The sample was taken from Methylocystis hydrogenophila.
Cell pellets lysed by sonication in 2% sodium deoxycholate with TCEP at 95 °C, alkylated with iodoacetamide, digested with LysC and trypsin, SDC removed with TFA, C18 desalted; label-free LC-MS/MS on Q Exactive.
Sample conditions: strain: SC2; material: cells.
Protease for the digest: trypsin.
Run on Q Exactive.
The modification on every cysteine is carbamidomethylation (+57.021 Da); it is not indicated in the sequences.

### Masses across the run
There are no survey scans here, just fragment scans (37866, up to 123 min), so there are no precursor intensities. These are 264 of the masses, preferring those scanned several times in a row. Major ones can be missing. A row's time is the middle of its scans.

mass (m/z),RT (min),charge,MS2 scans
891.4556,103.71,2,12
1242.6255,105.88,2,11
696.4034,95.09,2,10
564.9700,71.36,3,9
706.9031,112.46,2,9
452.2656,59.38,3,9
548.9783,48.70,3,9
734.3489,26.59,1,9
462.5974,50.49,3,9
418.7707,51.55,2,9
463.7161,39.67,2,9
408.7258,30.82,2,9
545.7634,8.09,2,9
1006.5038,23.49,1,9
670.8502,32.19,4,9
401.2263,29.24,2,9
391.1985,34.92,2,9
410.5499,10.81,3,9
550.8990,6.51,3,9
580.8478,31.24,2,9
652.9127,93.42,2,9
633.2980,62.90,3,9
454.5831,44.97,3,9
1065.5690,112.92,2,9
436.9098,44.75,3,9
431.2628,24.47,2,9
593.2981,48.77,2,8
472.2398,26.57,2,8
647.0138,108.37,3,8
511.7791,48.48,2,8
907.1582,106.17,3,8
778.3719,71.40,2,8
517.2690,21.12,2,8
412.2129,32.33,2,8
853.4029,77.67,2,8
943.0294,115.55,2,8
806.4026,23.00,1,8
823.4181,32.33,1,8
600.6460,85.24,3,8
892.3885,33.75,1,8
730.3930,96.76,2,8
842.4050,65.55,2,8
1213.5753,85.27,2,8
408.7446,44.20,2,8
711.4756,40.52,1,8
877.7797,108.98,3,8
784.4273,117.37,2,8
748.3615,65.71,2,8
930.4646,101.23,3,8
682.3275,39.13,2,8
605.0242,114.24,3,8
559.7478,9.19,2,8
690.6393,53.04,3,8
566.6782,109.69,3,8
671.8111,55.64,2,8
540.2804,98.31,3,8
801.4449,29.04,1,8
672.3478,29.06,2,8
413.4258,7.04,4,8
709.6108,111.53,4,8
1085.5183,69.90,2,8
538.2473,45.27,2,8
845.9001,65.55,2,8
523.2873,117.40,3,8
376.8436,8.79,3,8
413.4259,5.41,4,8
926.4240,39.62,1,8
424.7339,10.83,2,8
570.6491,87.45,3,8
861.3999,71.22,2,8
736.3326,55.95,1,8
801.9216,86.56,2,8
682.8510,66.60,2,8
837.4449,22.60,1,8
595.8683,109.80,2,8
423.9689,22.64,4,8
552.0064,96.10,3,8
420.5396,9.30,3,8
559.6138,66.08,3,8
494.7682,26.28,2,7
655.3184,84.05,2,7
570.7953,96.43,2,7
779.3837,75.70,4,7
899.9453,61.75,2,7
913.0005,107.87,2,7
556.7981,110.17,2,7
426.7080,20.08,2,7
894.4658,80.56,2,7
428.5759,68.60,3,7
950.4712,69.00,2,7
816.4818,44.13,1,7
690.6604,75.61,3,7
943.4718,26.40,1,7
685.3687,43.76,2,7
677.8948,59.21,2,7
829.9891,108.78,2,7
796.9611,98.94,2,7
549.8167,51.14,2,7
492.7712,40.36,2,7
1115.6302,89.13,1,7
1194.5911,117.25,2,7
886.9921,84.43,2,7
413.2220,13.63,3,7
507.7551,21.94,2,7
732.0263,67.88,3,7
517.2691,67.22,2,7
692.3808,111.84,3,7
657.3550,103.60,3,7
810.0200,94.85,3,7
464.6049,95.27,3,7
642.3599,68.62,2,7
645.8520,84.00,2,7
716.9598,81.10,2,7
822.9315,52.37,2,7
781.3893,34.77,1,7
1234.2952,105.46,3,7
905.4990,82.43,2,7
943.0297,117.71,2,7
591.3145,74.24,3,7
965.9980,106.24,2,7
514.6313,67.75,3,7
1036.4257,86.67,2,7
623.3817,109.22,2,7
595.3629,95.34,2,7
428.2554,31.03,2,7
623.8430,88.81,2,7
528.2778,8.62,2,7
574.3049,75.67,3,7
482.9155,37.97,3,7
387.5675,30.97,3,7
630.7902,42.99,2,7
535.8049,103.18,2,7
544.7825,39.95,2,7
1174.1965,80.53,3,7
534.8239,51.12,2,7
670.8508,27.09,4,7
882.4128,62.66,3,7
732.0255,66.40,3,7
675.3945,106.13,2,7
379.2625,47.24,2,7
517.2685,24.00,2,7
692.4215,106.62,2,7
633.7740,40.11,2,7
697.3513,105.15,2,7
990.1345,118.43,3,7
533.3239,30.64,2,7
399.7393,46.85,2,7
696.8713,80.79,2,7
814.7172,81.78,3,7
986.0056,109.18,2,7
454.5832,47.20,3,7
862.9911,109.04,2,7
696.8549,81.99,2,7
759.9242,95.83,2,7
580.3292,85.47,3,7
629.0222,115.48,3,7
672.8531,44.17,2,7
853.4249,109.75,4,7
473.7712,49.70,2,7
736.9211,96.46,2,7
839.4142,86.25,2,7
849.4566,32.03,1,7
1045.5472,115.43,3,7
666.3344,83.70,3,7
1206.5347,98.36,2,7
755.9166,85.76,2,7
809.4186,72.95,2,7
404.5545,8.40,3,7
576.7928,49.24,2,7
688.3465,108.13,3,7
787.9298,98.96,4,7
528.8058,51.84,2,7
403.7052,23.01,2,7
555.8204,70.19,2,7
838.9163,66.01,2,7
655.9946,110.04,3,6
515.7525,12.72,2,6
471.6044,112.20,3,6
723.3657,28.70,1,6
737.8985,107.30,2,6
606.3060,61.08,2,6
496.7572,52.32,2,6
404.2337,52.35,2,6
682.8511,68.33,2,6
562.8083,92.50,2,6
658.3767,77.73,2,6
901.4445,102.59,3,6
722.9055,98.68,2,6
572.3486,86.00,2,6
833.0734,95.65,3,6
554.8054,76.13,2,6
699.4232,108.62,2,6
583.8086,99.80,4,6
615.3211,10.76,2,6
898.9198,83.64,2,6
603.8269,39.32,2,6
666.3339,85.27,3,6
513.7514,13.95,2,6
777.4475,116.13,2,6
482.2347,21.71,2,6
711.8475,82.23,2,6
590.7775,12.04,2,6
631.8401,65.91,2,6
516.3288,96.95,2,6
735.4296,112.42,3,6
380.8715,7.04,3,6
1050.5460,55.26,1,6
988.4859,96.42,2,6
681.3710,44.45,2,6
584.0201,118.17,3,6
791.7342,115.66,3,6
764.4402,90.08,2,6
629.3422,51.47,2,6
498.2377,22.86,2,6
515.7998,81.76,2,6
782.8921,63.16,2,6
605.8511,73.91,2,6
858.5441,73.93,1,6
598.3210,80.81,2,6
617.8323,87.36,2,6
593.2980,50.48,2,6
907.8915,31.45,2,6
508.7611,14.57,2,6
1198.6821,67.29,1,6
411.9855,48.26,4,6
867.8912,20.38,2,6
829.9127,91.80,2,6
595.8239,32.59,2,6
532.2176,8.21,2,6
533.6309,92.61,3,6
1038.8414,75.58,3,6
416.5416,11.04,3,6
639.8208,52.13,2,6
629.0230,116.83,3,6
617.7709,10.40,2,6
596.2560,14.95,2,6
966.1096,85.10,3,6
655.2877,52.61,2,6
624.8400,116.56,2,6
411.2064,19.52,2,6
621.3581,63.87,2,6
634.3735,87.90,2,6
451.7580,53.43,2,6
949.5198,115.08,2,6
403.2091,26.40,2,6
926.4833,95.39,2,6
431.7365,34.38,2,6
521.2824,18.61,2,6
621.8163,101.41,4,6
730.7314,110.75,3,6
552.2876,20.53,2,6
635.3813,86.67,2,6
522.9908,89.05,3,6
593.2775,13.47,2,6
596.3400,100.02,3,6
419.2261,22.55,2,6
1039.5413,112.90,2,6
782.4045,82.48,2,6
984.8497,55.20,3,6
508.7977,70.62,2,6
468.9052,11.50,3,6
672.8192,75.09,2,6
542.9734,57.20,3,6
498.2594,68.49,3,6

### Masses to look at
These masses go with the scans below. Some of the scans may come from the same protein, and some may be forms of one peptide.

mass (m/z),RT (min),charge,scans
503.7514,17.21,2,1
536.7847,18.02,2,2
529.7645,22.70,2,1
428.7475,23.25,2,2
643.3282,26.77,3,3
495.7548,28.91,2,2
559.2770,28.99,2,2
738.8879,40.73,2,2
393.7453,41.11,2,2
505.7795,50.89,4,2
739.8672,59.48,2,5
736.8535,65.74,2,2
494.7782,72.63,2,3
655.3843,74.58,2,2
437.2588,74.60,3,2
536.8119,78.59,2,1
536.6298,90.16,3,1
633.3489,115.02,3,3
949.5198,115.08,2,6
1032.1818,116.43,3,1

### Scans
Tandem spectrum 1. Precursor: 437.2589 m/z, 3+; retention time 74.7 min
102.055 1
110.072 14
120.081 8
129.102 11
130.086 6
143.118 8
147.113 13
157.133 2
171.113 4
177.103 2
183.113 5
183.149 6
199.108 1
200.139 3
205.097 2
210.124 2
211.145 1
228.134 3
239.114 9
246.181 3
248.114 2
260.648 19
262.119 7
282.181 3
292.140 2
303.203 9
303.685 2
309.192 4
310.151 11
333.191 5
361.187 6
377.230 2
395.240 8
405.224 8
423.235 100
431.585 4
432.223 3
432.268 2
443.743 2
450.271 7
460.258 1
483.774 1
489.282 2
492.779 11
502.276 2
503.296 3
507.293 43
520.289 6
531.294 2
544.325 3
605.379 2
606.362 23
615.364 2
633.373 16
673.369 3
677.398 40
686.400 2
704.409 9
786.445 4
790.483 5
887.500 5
Ions assigned:
* 423.24 = b4
* 507.29 = y5
* 677.40 = y7
* 606.36 = y6
* 260.65 = b5^2
* 633.37 = b6
* 110.07 = imm H
* 147.11 = y1
* 310.15 = b3
* 129.10 = y1-H2O
* 303.20 = y3
* 239.11 = b2
* 704.41 = b7
* 405.22 = b4-H2O
* 395.24 = a4
* 120.08 = imm F
* 143.12 = int(AV-CO)
* 450.27 = y4
* 262.12 = int(GFG)
* 361.19 = int(VGFG)
* 520.29 = b5
* 183.15 = int(LP-CO)
* 130.09 = y1-NH3
* 790.48 = y8
* 171.11 = int(AV)
* 431.59 = precursor-NH3^3
* 246.18 = y2
* 282.18 = int(ALP)
* 228.13 = int(AVG)
* 686.40 = b7-H2O
* 615.36 = b6-H2O
* 205.10 = int(GF)
* 605.38 = a6
* 177.10 = int(GF-CO)
* 502.28 = b5-H2O
* 303.69 = y6^2
* 292.14 = b3-H2O
* 211.15 = int(LP)
Interpretation: HTALPIAVGFGVK [99%]
From: Tryptophan synthase alpha chain (trpA, A0ABX6ELJ0, Methylocystis rosea)

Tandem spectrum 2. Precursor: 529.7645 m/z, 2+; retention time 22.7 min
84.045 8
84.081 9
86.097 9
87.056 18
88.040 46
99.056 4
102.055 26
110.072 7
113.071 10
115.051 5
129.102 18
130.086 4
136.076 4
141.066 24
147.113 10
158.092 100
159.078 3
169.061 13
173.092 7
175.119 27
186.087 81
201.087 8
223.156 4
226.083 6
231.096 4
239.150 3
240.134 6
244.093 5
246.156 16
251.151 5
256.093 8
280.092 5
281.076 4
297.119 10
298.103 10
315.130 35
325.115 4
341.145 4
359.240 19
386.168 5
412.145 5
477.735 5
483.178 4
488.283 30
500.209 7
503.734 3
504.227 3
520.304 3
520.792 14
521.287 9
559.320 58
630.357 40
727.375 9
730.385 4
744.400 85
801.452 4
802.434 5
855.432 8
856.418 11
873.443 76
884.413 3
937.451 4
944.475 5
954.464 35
Ions assigned:
* 158.09 = a2
* 744.40 = y7
* 186.09 = b2
* 873.44 = y8
* 559.32 = y5
* 630.36 = y6
* 315.13 = b3
* 488.28 = y4
* 175.12 = y1
* 102.06 = imm E
* 359.24 = y3
* 87.06 = a1
* 246.16 = y2
* 169.06 = b2-NH3
* 856.42 = y8-NH3
* 297.12 = b3-H2O
* 298.10 = b3-NH3
* 86.10 = imm L/I
* 727.38 = y7-NH3
* 84.05 = imm E-H2O
* 855.43 = y8-H2O
* 201.09 = int(AE)
* 173.09 = int(AE-CO)
* 500.21 = b5
* 226.08 = int(EN-H2O)
* 412.15 = b4-NH3
* 244.09 = int(EN)
* 944.48 = y9
* 386.17 = int(AENA)
* 884.41 = b9
Interpretation: NAENAAELAR [99%]
From: Tryptophan synthase alpha chain (trpA, A0ABX6ELJ0, Methylocystis rosea)

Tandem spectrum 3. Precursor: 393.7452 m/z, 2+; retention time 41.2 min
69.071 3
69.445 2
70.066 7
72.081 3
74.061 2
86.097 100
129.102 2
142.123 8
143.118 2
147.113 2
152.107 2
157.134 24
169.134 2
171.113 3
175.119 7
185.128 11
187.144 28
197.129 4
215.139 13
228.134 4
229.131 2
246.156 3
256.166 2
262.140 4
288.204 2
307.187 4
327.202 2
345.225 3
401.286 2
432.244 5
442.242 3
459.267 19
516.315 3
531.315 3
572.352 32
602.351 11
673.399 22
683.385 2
Ions assigned:
* 86.10 = imm L/I
* 572.35 = y5
* 187.14 = a2
* 673.40 = y6
* 459.27 = y4
* 215.14 = b2
* 175.12 = y1
* 197.13 = b2-H2O
* 228.13 = int(IN)
* 345.23 = y3
* 442.24 = y4-NH3
* 246.16 = y2
* 72.08 = imm V
* 171.11 = int(VA)
* 143.12 = int(VA-CO)
* 74.06 = imm T
* 327.20 = int(INV)
* 229.13 = y2-NH3
Interpretation: ITINVAR [98%]
From: Large ribosomal subunit protein bL9 (rplI, A0ABX6EFB0, Methylocystis rosea)

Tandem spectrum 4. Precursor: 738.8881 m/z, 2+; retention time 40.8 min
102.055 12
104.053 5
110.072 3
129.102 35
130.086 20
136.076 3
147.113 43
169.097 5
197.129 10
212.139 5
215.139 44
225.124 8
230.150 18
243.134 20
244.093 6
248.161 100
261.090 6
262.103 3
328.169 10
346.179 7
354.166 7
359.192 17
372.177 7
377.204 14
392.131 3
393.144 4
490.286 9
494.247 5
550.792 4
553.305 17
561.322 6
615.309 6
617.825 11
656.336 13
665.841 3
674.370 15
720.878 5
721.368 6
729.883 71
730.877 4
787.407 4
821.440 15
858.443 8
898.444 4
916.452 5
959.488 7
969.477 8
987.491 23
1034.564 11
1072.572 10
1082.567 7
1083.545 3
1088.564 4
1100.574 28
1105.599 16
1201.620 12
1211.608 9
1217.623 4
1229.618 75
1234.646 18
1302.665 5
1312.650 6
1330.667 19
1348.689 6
Ions assigned:
* 248.16 = y2
* 1229.62 = b11
* 729.88 = precursor-H2O^2
* 215.14 = a2
* 147.11 = y1
* 129.10 = y1-H2O
* 1100.57 = b10
* 987.49 = b9
* 243.13 = b2
* 130.09 = y1-NH3
* 1330.67 = b12
* 230.15 = y2-H2O
* 1234.65 = y11
* 553.31 = y10^2
* 359.19 = y3-H2O
* 1105.60 = y10
* 674.37 = y12^2
* 821.44 = y7
* 377.20 = y3
* 656.34 = b6
* 102.06 = a1
* 1201.62 = a11
* 1034.56 = y9
* 617.83 = y11^2
* 1072.57 = a10
* 1211.61 = b11-H2O
* 490.29 = y4
* 225.12 = b2-H2O
* 969.48 = b9-H2O
* 1082.57 = b10-H2O
* 959.49 = a9
* 354.17 = b3-H2O
* 372.18 = b3
* 1312.65 = b12-H2O
* 561.32 = y5
* 615.31 = b11^2
* 916.45 = b8
* 1302.67 = a12
* 494.25 = b9^2
* 1217.62 = y11-NH3
* 1088.56 = y10-NH3
* 898.44 = b8-H2O
* 550.79 = b10^2
* 136.08 = imm Y
* 1083.55 = b10-NH3
* 665.84 = b12^2
Interpretation: ELEAGRPYALETK [99%]
From: Uncharacterized protein (F7D13_09300, A0ABX6EK14, Methylocystis rosea)

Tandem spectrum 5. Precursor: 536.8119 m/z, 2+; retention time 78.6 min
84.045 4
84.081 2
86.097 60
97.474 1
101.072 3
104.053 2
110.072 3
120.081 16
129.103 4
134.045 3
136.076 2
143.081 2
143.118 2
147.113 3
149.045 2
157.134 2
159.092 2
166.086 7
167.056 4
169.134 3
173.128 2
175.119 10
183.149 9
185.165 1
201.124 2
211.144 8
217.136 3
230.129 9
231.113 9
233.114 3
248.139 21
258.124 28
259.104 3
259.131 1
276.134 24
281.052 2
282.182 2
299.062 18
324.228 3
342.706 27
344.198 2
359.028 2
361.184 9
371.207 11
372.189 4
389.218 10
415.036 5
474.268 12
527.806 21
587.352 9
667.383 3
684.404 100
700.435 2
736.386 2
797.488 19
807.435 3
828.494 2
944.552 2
Ions assigned: none
Interpretation: no peptide assigned

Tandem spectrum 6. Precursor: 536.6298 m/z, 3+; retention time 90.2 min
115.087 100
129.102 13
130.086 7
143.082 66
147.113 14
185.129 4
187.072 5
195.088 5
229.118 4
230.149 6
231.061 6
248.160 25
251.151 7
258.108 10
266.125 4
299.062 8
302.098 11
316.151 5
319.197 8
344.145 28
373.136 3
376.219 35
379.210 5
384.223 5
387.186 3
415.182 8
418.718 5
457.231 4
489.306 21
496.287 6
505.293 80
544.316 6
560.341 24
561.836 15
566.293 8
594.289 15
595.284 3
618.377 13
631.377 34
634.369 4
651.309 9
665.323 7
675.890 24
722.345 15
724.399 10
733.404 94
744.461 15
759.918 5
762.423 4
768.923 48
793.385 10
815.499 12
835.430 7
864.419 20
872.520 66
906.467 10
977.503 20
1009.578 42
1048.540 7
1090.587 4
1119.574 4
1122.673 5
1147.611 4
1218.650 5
Ions assigned:
* 115.09 = a2
* 733.40 = y15^2
* 505.29 = y11^2
* 143.08 = b2
* 872.52 = y10
* 768.92 = y16^2
* 1009.58 = y11
* 376.22 = y4
* 631.38 = y7
* 344.15 = int(DDL)
* 248.16 = y2
* 560.34 = y6
* 675.89 = y14^2
* 489.31 = y5
* 977.50 = b10
* 864.42 = b9
* 744.46 = y8
* 561.84 = y12^2
* 147.11 = y1
* 129.10 = y1-H2O
* 618.38 = y13^2
* 815.50 = y9
* 302.10 = int(ADD)
* 258.11 = b3
* 724.40 = y15-H2O^2
* 793.39 = b8
* 319.20 = y3
* 415.18 = int(ADDL)
* 1048.54 = b11
* 251.15 = int(LH)
* 130.09 = y1-NH3
* 231.06 = int(DD)
* 496.29 = y11-H2O^2
* 230.15 = y2-H2O
* 759.92 = y16-H2O^2
* 195.09 = int(HG)
* 1122.67 = y12
* 379.21 = int(LHGA)
* 187.07 = int(AD)
* 1119.57 = b12
* 229.12 = int(DL)
* 266.13 = int(HGA)
* 185.13 = int(AI)
* 457.23 = int(DDLL)
* 373.14 = b4
Interpretation: AADDLLHGAIAALGATK [99%]
From: Uncharacterized protein (F7D13_09300, A0ABX6EK14, Methylocystis rosea)

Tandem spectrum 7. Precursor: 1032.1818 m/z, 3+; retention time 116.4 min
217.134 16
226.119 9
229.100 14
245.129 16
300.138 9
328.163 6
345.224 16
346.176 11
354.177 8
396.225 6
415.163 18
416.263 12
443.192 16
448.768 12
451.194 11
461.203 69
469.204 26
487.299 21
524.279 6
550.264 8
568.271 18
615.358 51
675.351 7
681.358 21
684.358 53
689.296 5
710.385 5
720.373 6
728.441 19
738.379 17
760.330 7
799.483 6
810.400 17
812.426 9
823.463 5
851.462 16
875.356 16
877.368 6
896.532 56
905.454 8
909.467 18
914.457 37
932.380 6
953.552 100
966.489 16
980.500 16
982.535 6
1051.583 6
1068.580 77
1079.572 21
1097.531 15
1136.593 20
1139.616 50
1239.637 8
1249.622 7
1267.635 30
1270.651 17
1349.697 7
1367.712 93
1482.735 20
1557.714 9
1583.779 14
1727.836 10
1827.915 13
Ions assigned:
* 953.55 = y10
* 1367.71 = y14
* 1068.58 = y11
* 461.20 = int(PFTD)
* 896.53 = y9
* 684.36 = y14^2
* 615.36 = y6
* 1139.62 = y12
* 914.46 = y18^2
* 1267.64 = b14
* 469.20 = int(PGAGAD)
* 487.30 = y5
* 1079.57 = b12
* 1482.74 = y15
* 1136.59 = b13
* 728.44 = y7
* 415.16 = int(DPMA)
* 1270.65 = y13
* 738.38 = b9
* 245.13 = int(PF)
* 851.46 = b10
* 217.13 = int(PF-CO)
* 345.22 = y3
* 980.50 = b11
* 229.10 = int(MP)
* 1583.78 = y16
* 1827.92 = y18
* 416.26 = y4
* 448.77 = y9^2
* 346.18 = int(PFT)
* 1727.84 = b18
* 226.12 = int(PGA)
* 300.14 = int(PMA)
* 354.18 = int(PGAGA)
* 905.45 = y18-H2O^2
* 1239.64 = a14
* 675.35 = y14-H2O^2
* 1249.62 = b14-H2O
* 1349.70 = y14-H2O
* 524.28 = b7
* 799.48 = y8
* 1051.58 = a12
* 328.16 = int(QAAG)
* 396.23 = b5
* 720.37 = b9-H2O
* 710.39 = a9
* 689.30 = int(PFTDPM)
* 823.46 = a10
Interpretation: GLPGAGADVIEVGMPFTDPMADGPAIQAAGLR [99%]
From: Tryptophan synthase alpha chain (trpA, A0ABX6ELJ0, Methylocystis rosea)

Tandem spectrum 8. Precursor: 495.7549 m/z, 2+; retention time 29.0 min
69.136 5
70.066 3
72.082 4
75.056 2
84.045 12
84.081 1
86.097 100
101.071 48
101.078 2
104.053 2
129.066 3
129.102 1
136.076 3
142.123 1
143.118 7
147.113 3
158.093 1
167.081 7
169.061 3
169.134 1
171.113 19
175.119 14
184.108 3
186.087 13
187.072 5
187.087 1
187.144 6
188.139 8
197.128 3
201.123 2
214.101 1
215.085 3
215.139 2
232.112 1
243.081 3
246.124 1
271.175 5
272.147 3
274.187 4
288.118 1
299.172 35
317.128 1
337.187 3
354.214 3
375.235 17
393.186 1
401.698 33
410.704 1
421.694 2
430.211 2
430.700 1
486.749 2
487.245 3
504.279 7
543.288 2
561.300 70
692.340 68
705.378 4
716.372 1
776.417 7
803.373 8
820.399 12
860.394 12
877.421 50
Ions assigned:
* 86.10 = imm L/I
* 561.30 = y5
* 692.34 = y6
* 877.42 = y8
* 101.07 = imm Q
* 299.17 = b3
* 401.70 = y7-H2O^2
* 171.11 = b2
* 375.24 = y3
* 175.12 = y1
* 186.09 = int(GQ)
* 860.39 = y8-NH3
* 84.05 = imm E-H2O
* 820.40 = y7
* 803.37 = y7-NH3
* 143.12 = a2
* 504.28 = y4
* 187.07 = int(GE)
* 271.18 = a3
* 274.19 = y2
* 72.08 = imm V
* 169.06 = int(GE-H2O)
* 487.25 = precursor-NH3^2
* 272.15 = y5-H2O^2
* 543.29 = y5-H2O
* 430.21 = b4
* 486.75 = precursor-H2O^2
* 104.05 = imm M
* 201.12 = int(TV)
* 430.70 = y8-NH3^2
* 410.70 = y7^2
* 158.09 = y1-NH3
* 317.13 = int(GQM)
* 288.12 = int(GET)
Interpretation: LGQMGETVR [99%]
From: Large ribosomal subunit protein bL9 (rplI, A0ABX6EFB0, Methylocystis rosea)

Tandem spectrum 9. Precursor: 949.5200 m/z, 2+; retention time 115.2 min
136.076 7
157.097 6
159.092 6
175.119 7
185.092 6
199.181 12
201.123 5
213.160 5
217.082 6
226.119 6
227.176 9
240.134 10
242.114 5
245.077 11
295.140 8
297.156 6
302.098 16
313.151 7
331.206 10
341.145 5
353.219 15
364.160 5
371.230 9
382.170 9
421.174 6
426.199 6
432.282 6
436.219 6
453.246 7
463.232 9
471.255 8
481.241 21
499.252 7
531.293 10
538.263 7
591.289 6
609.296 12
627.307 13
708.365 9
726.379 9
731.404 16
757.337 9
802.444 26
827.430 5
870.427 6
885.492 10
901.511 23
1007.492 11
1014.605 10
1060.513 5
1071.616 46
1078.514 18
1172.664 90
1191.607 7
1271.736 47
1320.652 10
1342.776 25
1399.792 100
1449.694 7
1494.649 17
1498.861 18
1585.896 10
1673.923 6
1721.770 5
Ions assigned:
* 1399.79 = y15
* 1172.66 = y12
* 1271.74 = y13
* 1071.62 = y11
* 802.44 = y8
* 1342.78 = y14
* 901.51 = y9
* 481.24 = b6-H2O
* 1498.86 = y16
* 731.40 = y7
* 627.31 = b8
* 609.30 = b8-H2O
* 531.29 = y5
* 331.21 = y3
* 1585.90 = y17
* 885.49 = y19^2
* 371.23 = int(VTGL)
* 382.17 = b5-H2O
* 726.38 = b9
* 708.37 = b9-H2O
* 471.26 = a6
* 295.14 = b4-H2O
* 175.12 = y1
* 313.15 = b4
* 499.25 = b6
* 538.26 = b7-H2O
* 185.09 = int(PS)
* 157.10 = int(VG)
* 226.12 = b3
* 201.12 = int(VT)
* 242.11 = int(GPS)
* 213.16 = int(LV)
* 827.43 = b10
Interpretation: AGPSSVGAVTGLVASIAEGVR [99%]
From: Tryptophan synthase alpha chain (trpA, A0ABX6ELJ0, Methylocystis rosea)

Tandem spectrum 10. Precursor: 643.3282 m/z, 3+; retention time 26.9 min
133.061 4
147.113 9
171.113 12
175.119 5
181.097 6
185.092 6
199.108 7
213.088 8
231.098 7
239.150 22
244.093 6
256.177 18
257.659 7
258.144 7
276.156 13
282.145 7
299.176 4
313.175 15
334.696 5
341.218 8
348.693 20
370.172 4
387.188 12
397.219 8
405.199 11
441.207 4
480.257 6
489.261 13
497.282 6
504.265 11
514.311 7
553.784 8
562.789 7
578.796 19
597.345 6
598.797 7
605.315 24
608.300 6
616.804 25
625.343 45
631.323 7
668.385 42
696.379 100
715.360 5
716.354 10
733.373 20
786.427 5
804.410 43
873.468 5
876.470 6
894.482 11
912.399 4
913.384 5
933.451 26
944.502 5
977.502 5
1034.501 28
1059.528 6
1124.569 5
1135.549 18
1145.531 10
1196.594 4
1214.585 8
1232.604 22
Ions assigned:
* 696.38 = b7
* 625.34 = b6
* 804.41 = y7
* 668.39 = a7
* 1034.50 = y9
* 933.45 = y8
* 616.80 = y11^2
* 605.32 = y5
* 239.15 = b2-NH3
* 1232.60 = y11
* 348.69 = b7^2
* 733.37 = y6
* 1135.55 = y10
* 256.18 = b2
* 313.18 = b6^2
* 489.26 = b10-H2O^2
* 276.16 = y2
* 387.19 = y3-H2O
* 171.11 = int(PT-CO)
* 504.27 = y4
* 405.20 = y3
* 894.48 = b9
* 716.35 = y13^2
* 147.11 = y1
* 1214.59 = y11-H2O
* 553.78 = b11-H2O^2
* 213.09 = int(TE-H2O)
* 397.22 = b8^2
* 199.11 = int(PT)
* 258.14 = y2-H2O
* 562.79 = b11^2
* 231.10 = int(TE)
* 480.26 = b5-NH3
* 181.10 = int(PT-H2O)
* 876.47 = b9-H2O
* 497.28 = b5
* 185.09 = int(PS)
* 597.35 = a6
* 715.36 = y6-H2O
* 1124.57 = b11
* 441.21 = int(PSGQA)
* 370.17 = int(PSGQ)
Interpretation: VRPSGQAPTTEAQTVEEK [99%]
From: Uncharacterized protein (F7D13_09300, A0ABX6EK14, Methylocystis rosea)

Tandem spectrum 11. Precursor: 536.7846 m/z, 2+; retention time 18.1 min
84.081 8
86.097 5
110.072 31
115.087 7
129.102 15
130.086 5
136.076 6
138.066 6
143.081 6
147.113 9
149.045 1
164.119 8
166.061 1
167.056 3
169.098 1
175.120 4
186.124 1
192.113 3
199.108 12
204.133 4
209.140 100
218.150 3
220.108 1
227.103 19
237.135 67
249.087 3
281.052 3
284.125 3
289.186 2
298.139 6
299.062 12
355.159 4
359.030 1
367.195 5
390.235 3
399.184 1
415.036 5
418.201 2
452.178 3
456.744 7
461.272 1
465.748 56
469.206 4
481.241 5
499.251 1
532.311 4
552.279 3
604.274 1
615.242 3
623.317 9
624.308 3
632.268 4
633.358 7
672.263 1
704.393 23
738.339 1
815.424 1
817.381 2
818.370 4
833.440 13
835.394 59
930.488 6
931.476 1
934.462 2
Ions assigned:
* 465.75 = y10^2
* 704.39 = y8
* 129.10 = y1-H2O
* 833.44 = y9
* 147.11 = y1
* 84.08 = imm K-NH3
* 456.74 = y10-H2O^2
* 115.09 = a2
* 633.36 = y7
* 930.49 = y10
* 298.14 = int(APE)
* 143.08 = b2
* 130.09 = y1-NH3
* 532.31 = y6
* 390.24 = y4
* 218.15 = y2
* 289.19 = y3
* 461.27 = y5
* 815.42 = y9-H2O
Interpretation: AAPEATAATAAK [99%]
From: Uncharacterized protein (F7D13_09300, A0ABX6EK14, Methylocystis rosea)

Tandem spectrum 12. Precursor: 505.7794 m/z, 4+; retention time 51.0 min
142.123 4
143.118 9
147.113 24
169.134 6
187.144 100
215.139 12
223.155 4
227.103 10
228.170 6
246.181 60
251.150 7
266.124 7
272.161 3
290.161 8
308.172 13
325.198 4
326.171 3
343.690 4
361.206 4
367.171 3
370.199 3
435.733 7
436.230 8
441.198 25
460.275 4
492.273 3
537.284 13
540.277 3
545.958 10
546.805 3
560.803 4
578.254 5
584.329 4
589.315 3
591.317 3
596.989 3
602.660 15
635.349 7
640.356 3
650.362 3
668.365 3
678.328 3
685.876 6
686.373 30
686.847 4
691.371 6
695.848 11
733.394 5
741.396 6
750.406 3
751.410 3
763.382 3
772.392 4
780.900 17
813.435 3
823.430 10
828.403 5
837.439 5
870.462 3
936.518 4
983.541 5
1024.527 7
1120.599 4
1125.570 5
Ions assigned:
* 187.14 = a2
* 246.18 = y2
* 686.37 = y6
* 441.20 = int(PEVD)
* 147.11 = y1
* 602.66 = y16^3
* 308.17 = int(GLH)
* 215.14 = b2
* 823.43 = y7
* 545.96 = y14^3
* 227.10 = int(PE)
* 436.23 = int(GLHQ)
* 635.35 = y11^2
* 251.15 = int(LH)
* 266.12 = int(HQ)
* 685.88 = y12^2
* 228.17 = y2-H2O
* 741.40 = y13-NH3^2
* 733.39 = b7-H2O
* 223.16 = int(LH-CO)
* 584.33 = int(PVHLH)
* 460.28 = y4
* 361.21 = y3
* 343.69 = y6^2
* 936.52 = y8
* 640.36 = y17^3
* 668.37 = y6-H2O
* 650.36 = b6
* 272.16 = b3
* 589.32 = y5
* 751.41 = b7
* 367.17 = int(HQT)
* 326.17 = int(PEV)
Interpretation: TLGLHQTPVHLHPEVDVK [99%]
From: Large ribosomal subunit protein bL9 (rplI, A0ABX6EFB0, Methylocystis rosea)

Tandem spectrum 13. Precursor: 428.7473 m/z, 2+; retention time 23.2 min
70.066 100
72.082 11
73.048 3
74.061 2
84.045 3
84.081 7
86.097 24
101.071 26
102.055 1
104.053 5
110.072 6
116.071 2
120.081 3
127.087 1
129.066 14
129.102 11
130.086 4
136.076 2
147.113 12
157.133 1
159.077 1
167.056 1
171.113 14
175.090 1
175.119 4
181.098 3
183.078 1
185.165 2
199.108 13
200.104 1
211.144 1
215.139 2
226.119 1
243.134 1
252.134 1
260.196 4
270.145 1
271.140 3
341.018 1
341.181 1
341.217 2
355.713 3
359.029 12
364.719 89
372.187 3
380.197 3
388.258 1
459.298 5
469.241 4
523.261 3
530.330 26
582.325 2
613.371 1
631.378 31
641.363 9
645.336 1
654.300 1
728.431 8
Ions assigned:
* 70.07 = imm P
* 364.72 = y7^2
* 631.38 = y6
* 101.07 = a2
* 530.33 = y5
* 86.10 = imm L/I
* 129.07 = b2
* 171.11 = int(PT-CO)
* 199.11 = int(PT)
* 147.11 = y1
* 129.10 = y1-H2O
* 728.43 = y7
* 84.08 = imm K-NH3
* 130.09 = y1-NH3
* 260.20 = y2
* 469.24 = b6
* 355.71 = y7-H2O^2
* 372.19 = int(TAAQ)
* 181.10 = int(PT-H2O)
* 271.14 = int(AAQ)
* 380.20 = b5-H2O
* 84.05 = imm Q-NH3
* 582.33 = int(PTAAQL)
* 74.06 = imm T
* 226.12 = b3
* 200.10 = int(AQ)
* 613.37 = y6-H2O
* 270.15 = int(APT)
* 252.13 = int(APT-H2O)
* 388.26 = y3
* 341.18 = int(APTA)
Interpretation: GAPTAAQLK [99%]
From: Uncharacterized protein (F7D13_09300, A0ABX6EK14, Methylocystis rosea)

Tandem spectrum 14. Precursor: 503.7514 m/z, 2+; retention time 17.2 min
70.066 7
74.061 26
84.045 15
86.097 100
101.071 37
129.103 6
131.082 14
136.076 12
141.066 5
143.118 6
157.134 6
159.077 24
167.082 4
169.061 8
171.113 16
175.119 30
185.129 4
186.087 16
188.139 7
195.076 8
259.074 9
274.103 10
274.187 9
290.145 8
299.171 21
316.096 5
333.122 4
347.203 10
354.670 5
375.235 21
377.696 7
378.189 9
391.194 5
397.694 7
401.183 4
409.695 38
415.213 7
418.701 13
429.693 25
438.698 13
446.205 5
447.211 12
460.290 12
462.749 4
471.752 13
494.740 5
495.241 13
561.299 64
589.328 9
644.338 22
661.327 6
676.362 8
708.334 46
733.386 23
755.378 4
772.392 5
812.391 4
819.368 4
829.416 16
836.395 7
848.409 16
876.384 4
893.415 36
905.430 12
Compared with scan 8, the neutral mass is about 15.99 Da heavier. Recurring here: that scan's b2, b3, y1, y2, y3 and y5. Shifted by that mass, divided by the ion's charge: scan 8's b4 to 446.21, y6 to 708.33, y7 to 836.40, y7^2 to 418.70, y8 to 893.42.
Ions assigned:
* 86.10 = imm L/I
* 561.30 = y5
* 708.33 = y6
* 409.70 = y7-H2O^2
* 101.07 = imm Q
* 893.42 = y8
* 175.12 = y1
* 74.06 = imm T
* 644.34 = y6-CH4SO
* 375.24 = y3
* 299.17 = b3
* 171.11 = b2
* 186.09 = int(GQ)
* 829.42 = y8-CH4SO
* 84.05 = imm E-H2O
* 495.24 = precursor-NH3^2
* 418.70 = y7^2
* 471.75 = precursor-CH4SO^2
* 438.70 = y8-NH3^2
* 447.21 = y8^2
* 274.19 = y2
* 836.40 = y7
* 415.21 = y8-CH4SO^2
* 143.12 = a2
* 446.21 = b4
* 354.67 = y6^2
* 772.39 = y7-CH4SO
* 876.38 = y8-NH3
* 333.12 = int(GQM[Oxidation])
* 819.37 = y7-NH3
Interpretation: LGQM[Oxidation]GETVR [99%]
From: Large ribosomal subunit protein bL9 (rplI, A0ABX6EFB0, Methylocystis rosea)

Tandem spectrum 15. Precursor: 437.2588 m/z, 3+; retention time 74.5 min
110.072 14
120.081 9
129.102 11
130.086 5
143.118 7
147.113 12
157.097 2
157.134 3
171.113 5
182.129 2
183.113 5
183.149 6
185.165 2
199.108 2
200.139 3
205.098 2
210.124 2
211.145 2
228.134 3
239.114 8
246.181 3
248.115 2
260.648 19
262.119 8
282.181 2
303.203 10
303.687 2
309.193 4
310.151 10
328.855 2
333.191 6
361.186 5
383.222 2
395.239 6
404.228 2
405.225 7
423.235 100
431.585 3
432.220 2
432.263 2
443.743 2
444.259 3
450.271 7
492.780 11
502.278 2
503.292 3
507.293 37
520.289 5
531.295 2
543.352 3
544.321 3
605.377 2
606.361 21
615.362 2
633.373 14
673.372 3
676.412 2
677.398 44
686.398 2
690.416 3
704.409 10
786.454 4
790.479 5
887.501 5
Same precursor as scan 1 and at about the same time. Shared peaks include scan 1's y2, y3, y4, y5, y6, y6^2, y7 and y8.
Ions assigned:
* 423.24 = b4
* 677.40 = y7
* 507.29 = y5
* 606.36 = y6
* 260.65 = b5^2
* 110.07 = imm H
* 633.37 = b6
* 147.11 = y1
* 129.10 = y1-H2O
* 310.15 = b3
* 303.20 = y3
* 704.41 = b7
* 120.08 = imm F
* 239.11 = b2
* 262.12 = int(GFG)
* 143.12 = int(AV-CO)
* 450.27 = y4
* 405.23 = b4-H2O
* 395.24 = a4
* 183.15 = int(LP-CO)
* 520.29 = b5
* 130.09 = y1-NH3
* 790.48 = y8
* 361.19 = int(VGFG)
* 171.11 = int(AV)
* 246.18 = y2
* 228.13 = int(AVG)
* 431.59 = precursor-NH3^3
* 303.69 = y6^2
* 605.38 = a6
* 615.36 = b6-H2O
* 211.15 = int(LP)
* 282.18 = int(ALP)
* 205.10 = int(GF)
* 502.28 = b5-H2O
* 686.40 = b7-H2O
* 432.26 = y4-H2O
* 157.10 = int(VG)
* 676.41 = a7
Interpretation: HTALPIAVGFGVK [99%]
From: Tryptophan synthase alpha chain (trpA, A0ABX6ELJ0, Methylocystis rosea)

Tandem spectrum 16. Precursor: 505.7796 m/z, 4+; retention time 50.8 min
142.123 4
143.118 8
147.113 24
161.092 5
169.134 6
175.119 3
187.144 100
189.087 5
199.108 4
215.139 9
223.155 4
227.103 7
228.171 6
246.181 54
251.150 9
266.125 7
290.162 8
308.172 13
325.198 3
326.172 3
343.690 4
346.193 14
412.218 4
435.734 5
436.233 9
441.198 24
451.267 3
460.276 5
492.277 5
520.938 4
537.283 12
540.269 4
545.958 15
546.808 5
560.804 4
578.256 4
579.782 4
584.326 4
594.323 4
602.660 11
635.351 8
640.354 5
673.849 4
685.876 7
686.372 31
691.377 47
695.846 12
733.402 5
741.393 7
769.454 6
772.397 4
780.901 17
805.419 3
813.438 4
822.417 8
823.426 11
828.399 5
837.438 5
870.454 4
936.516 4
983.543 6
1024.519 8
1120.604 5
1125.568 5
The same precursor as scan 12 and at about the same time. Recurring here: scan 12's y6^2, y7, y8, y11^2, y12^2, y14^3, y16^3 and y17^3.
Ions assigned:
* 187.14 = a2
* 246.18 = y2
* 686.37 = y6
* 441.20 = int(PEVD)
* 147.11 = y1
* 545.96 = y14^3
* 308.17 = int(GLH)
* 602.66 = y16^3
* 823.43 = y7
* 215.14 = b2
* 436.23 = int(GLHQ)
* 251.15 = int(LH)
* 635.35 = y11^2
* 227.10 = int(PE)
* 741.39 = y13-NH3^2
* 266.13 = int(HQ)
* 685.88 = y12^2
* 228.17 = y2-H2O
* 733.40 = b7-H2O
* 640.35 = y17^3
* 460.28 = y4
* 343.69 = y6^2
* 199.11 = int(TP)
* 412.22 = y7^2
* 223.16 = int(LH-CO)
* 772.40 = b14-NH3^2
* 584.33 = int(PVHLH)
* 936.52 = y8
* 540.27 = int(PEVDV)
* 326.17 = int(PEV)
* 805.42 = y7-H2O
Interpretation: TLGLHQTPVHLHPEVDVK [99%]
From: Large ribosomal subunit protein bL9 (rplI, A0ABX6EFB0, Methylocystis rosea)

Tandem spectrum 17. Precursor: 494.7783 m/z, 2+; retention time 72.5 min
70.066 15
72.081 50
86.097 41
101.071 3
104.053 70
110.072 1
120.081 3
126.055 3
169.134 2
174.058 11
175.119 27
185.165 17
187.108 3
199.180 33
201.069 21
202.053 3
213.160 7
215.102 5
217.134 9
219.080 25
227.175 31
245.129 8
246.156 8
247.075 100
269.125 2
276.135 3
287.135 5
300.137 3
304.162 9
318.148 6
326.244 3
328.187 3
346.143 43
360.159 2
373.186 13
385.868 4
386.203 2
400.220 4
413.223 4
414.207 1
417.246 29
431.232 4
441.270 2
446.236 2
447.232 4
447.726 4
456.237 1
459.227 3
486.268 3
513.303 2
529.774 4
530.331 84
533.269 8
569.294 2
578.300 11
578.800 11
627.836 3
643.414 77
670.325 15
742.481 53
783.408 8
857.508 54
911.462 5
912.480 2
Ions assigned:
* 247.08 = b2
* 530.33 = y4
* 643.41 = y5
* 104.05 = imm M
* 857.51 = y7
* 742.48 = y6
* 72.08 = imm V
* 346.14 = b3
* 86.10 = imm L/I
* 199.18 = int(IL-CO)
* 227.18 = int(IL)
* 417.25 = y3
* 175.12 = y1
* 219.08 = a2
* 185.17 = int(VI-CO)
* 304.16 = y2
* 213.16 = int(VI)
* 318.15 = a3
* 215.10 = int(DV)
* 287.14 = y2-NH3
* 400.22 = y3-NH3
* 431.23 = a4
* 459.23 = b4
* 326.24 = int(VIL)
* 328.19 = int(DVI)
* 187.11 = int(DV-CO)
* 486.27 = precursor-NH3^2
* 513.30 = y4-NH3
* 441.27 = int(DVIL)
Interpretation: MDVILLER [99%]
From: Large ribosomal subunit protein bL9 (rplI, A0ABX6EFB0, Methylocystis rosea)

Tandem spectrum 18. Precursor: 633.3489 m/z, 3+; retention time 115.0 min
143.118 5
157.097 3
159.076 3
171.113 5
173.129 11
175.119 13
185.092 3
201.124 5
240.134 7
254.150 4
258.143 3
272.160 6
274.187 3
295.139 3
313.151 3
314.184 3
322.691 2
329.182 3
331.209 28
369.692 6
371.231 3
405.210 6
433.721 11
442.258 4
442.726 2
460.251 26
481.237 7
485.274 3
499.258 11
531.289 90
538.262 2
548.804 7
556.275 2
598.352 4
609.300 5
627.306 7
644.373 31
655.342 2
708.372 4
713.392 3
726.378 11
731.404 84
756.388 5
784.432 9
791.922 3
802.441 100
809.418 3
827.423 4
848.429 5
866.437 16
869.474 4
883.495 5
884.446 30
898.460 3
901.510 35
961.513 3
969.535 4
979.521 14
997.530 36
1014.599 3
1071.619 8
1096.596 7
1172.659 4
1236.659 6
Same neutral mass as scan 9, at another charge and at about the same time. Recurring here: that scan's y1, y3, y5, y7, y8, y9, y11 and y12.
Ions assigned:
* 802.44 = y8
* 531.29 = y5
* 731.40 = y7
* 997.53 = b12
* 901.51 = y9
* 644.37 = y6
* 884.45 = b11
* 331.21 = y3
* 460.25 = y4
* 866.44 = b11-H2O
* 979.52 = b12-H2O
* 175.12 = y1
* 726.38 = b9
* 173.13 = int(VT-CO)
* 784.43 = y8-H2O
* 1071.62 = y11
* 627.31 = b8
* 481.24 = b6-H2O
* 1096.60 = b13
* 240.13 = int(VTG-H2O)
* 1236.66 = b15-H2O
* 272.16 = int(AVT)
* 609.30 = b8-H2O
* 201.12 = int(VT)
* 883.50 = y9-H2O
* 143.12 = int(AV-CO)
* 171.11 = int(AV)
* 1172.66 = y12
* 827.42 = b10
* 969.54 = a12
* 254.15 = int(AVT-H2O)
* 708.37 = b9-H2O
* 442.26 = y9-H2O^2
* 159.08 = int(TG)
* 313.15 = b4
* 274.19 = y2
* 809.42 = b10-H2O
* 1014.60 = y10
* 329.18 = int(GAVT)
* 295.14 = b4-H2O
* 258.14 = int(VTG)
* 314.18 = y3-NH3
* 371.23 = int(VTGL)
* 157.10 = int(VG)
* 185.09 = int(PS)
* 713.39 = y7-H2O
* 538.26 = b7-H2O
* 322.69 = y6^2
* 556.28 = b7
Interpretation: AGPSSVGAVTGLVASIAEGVR [99%]
From: Tryptophan synthase alpha chain (trpA, A0ABX6ELJ0, Methylocystis rosea)

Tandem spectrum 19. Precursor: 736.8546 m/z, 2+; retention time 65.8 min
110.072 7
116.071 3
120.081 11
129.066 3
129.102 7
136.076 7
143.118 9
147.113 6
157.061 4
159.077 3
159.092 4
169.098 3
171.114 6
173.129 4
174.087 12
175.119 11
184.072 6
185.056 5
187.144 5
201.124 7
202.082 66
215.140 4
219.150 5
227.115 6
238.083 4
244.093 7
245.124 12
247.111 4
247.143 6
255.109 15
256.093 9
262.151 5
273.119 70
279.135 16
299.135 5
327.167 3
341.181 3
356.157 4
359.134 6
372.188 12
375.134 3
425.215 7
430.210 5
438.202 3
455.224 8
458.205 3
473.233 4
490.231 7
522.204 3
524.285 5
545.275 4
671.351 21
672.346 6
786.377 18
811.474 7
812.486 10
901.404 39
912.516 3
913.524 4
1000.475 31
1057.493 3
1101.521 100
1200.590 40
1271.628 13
Ions assigned: none
Interpretation: unknown

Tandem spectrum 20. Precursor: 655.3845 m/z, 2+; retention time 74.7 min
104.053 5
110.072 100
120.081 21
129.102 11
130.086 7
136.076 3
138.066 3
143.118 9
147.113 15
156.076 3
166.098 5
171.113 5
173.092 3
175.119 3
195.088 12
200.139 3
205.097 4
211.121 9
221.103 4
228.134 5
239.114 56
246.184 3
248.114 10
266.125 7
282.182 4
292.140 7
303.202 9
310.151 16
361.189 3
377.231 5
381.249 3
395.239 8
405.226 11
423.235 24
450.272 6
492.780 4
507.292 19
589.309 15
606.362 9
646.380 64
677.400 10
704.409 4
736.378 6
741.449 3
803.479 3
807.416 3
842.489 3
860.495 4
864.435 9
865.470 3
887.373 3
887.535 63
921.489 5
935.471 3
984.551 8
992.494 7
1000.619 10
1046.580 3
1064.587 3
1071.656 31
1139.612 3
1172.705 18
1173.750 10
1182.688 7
Same neutral mass as scan 15, in a different charge state and at about the same time. Shared peaks include that scan's b7, y1, y2, y3, y4, y5, y6 and y7.
Ions assigned:
* 110.07 = imm H
* 646.38 = precursor-H2O^2
* 887.54 = y9
* 239.11 = b2
* 1071.66 = y11
* 423.24 = b4
* 120.08 = imm F
* 507.29 = y5
* 1172.71 = y12
* 310.15 = b3
* 147.11 = y1
* 405.23 = b4-H2O
* 129.10 = y1-H2O
* 677.40 = y7
* 1000.62 = y10
* 606.36 = y6
* 303.20 = y3
* 211.12 = a2
* 143.12 = int(AV-CO)
* 395.24 = a4
* 130.09 = y1-NH3
* 292.14 = b3-H2O
* 450.27 = y4
* 228.13 = int(AVG)
* 171.11 = int(AV)
* 205.10 = int(GF)
* 282.18 = int(ALP)
* 221.10 = b2-H2O
* 860.50 = b9
* 704.41 = b7
* 1046.58 = b11-H2O
* 842.49 = b9-H2O
* 173.09 = int(TA)
* 381.25 = int(PIAV)
* 361.19 = int(VGFG)
* 1064.59 = b11
* 246.18 = y2
* 803.48 = b8
Interpretation: HTALPIAVGFGVK [99%]
From: Tryptophan synthase alpha chain (trpA, A0ABX6ELJ0, Methylocystis rosea)

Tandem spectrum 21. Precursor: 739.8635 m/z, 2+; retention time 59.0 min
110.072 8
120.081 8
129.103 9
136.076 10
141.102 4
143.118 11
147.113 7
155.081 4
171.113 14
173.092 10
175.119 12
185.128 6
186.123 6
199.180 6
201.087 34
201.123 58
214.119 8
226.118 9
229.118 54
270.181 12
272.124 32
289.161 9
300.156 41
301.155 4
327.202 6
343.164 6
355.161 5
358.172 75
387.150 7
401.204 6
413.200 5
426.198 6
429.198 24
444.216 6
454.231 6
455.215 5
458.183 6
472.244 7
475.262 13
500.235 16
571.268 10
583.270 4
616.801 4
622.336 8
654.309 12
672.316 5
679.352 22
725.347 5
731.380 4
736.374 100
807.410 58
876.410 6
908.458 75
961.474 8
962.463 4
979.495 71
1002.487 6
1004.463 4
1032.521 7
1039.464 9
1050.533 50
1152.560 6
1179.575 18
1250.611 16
Ions assigned:
* 736.37 = y7
* 908.46 = y9
* 979.50 = y10
* 201.12 = a2
* 807.41 = y8
* 229.12 = b2
* 1050.53 = y11
* 300.16 = b3
* 201.09 = int(AE)
* 272.12 = int(AEA)
* 429.20 = b4
* 679.35 = y6
* 1179.58 = y12
* 500.24 = b5
* 1250.61 = y13
* 475.26 = y4
* 175.12 = y1
* 654.31 = b7-H2O
* 173.09 = int(AT)
* 571.27 = b6
* 289.16 = y2
* 120.08 = imm F
* 214.12 = int(VN)
* 622.34 = y5
* 1032.52 = y11-H2O
* 401.20 = a4
* 185.13 = int(IA)
* 343.16 = int(AEAA)
* 186.12 = int(VN-CO)
* 725.35 = b8-H2O
* 672.32 = b7
* 155.08 = int(AT-H2O)
* 616.80 = y13-H2O^2
* 962.46 = y10-NH3
* 1004.46 = b11
Interpretation: DIAEAATAGGFSVNR [99%]
From: Large ribosomal subunit protein bL9 (rplI, A0ABX6EFB0, Methylocystis rosea)

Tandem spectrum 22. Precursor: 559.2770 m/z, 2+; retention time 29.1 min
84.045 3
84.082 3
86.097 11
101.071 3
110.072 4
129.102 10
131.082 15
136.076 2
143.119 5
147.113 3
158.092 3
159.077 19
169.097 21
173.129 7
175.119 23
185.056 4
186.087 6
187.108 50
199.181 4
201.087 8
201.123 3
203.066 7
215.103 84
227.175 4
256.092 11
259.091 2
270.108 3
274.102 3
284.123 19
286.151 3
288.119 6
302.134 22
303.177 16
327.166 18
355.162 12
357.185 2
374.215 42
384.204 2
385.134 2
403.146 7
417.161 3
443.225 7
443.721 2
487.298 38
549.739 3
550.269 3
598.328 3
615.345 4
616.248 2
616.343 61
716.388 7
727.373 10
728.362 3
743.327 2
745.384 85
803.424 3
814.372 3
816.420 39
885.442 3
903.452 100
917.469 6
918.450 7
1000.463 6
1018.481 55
Ions assigned:
* 903.45 = y8
* 745.38 = y6
* 215.10 = b2
* 616.34 = y5
* 1018.48 = y9
* 187.11 = a2
* 374.22 = y3
* 816.42 = y7
* 487.30 = y4
* 175.12 = y1
* 302.13 = b3
* 284.12 = b3-H2O
* 159.08 = int(SA)
* 303.18 = y2
* 131.08 = int(SA-CO)
* 355.16 = b4-H2O
* 86.10 = imm L/I
* 256.09 = int(DSA-H2O)
* 727.37 = y6-H2O
* 201.09 = int(AE)
* 203.07 = int(DS)
* 443.23 = y8-H2O^2
* 403.15 = int(DSAE)
* 1000.46 = y9-H2O
* 288.12 = int(SAE)
* 185.06 = int(DS-H2O)
* 885.44 = y8-H2O
* 728.36 = y6-NH3
* 286.15 = y2-NH3
* 598.33 = y5-H2O
* 274.10 = int(DSA)
* 158.09 = y1-NH3
* 550.27 = precursor-H2O^2
* 270.11 = int(SAE-H2O)
* 84.05 = imm E-H2O
* 101.07 = imm Q
* 417.16 = int(SAEE)
* 259.09 = int(EE)
* 357.19 = y3-NH3
* 443.72 = y8-NH3^2
Interpretation: VDSAEELAQR [99%]
From: Uncharacterized protein (F7D13_09300, A0ABX6EK14, Methylocystis rosea)

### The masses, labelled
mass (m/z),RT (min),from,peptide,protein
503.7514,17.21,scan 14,LGQM[Oxidation]GETVR,rplI
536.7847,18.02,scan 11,AAPEATAATAAK,Uncharacterized protein (A0ABX6EK14)
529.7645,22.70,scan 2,NAENAAELAR,trpA
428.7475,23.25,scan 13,GAPTAAQLK,Uncharacterized protein (A0ABX6EK14)
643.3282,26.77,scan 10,VRPSGQAPTTEAQTVEEK,Uncharacterized protein (A0ABX6EK14)
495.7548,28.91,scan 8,LGQMGETVR,rplI
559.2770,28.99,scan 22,VDSAEELAQR,Uncharacterized protein (A0ABX6EK14)
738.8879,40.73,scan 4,ELEAGRPYALETK,Uncharacterized protein (A0ABX6EK14)
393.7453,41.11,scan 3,ITINVAR,rplI
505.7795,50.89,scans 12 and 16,TLGLHQTPVHLHPEVDVK,rplI
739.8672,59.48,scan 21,DIAEAATAGGFSVNR,rplI
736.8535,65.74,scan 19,unknown,-
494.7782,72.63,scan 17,MDVILLER,rplI
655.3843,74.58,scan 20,HTALPIAVGFGVK,trpA
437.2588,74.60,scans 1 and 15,HTALPIAVGFGVK,trpA
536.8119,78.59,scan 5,unknown,-
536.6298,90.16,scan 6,AADDLLHGAIAALGATK,Uncharacterized protein (A0ABX6EK14)
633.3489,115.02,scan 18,AGPSSVGAVTGLVASIAEGVR,trpA
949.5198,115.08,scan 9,AGPSSVGAVTGLVASIAEGVR,trpA
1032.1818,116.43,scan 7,GLPGAGADVIEVGMPFTDPMADGPAIQAAGLR,trpA

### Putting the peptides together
- Scans 1, 2, 7, 9, 15, 18 and 20: 4 peptides of Tryptophan synthase alpha chain (trpA, A0ABX6ELJ0, Methylocystis rosea). These scans cover residues 40-71, 204-226 and 251-271 of its 288 residues.
- Scans 3, 8, 12, 14, 16, 17 and 21: 5 peptides of Large ribosomal subunit protein bL9 (rplI, A0ABX6EFB0, Methylocystis rosea). These scans cover residues 1-8, 12-20, 97-111 and 122-146 of its 187 residues.
- Scans 4, 6, 10, 11, 13 and 22: 6 peptides of Uncharacterized protein (F7D13_09300, A0ABX6EK14, Methylocystis rosea). These scans cover residues 184-193, 273-284, 302-314, 336-344, 379-396 and 443-459 of its 460 residues.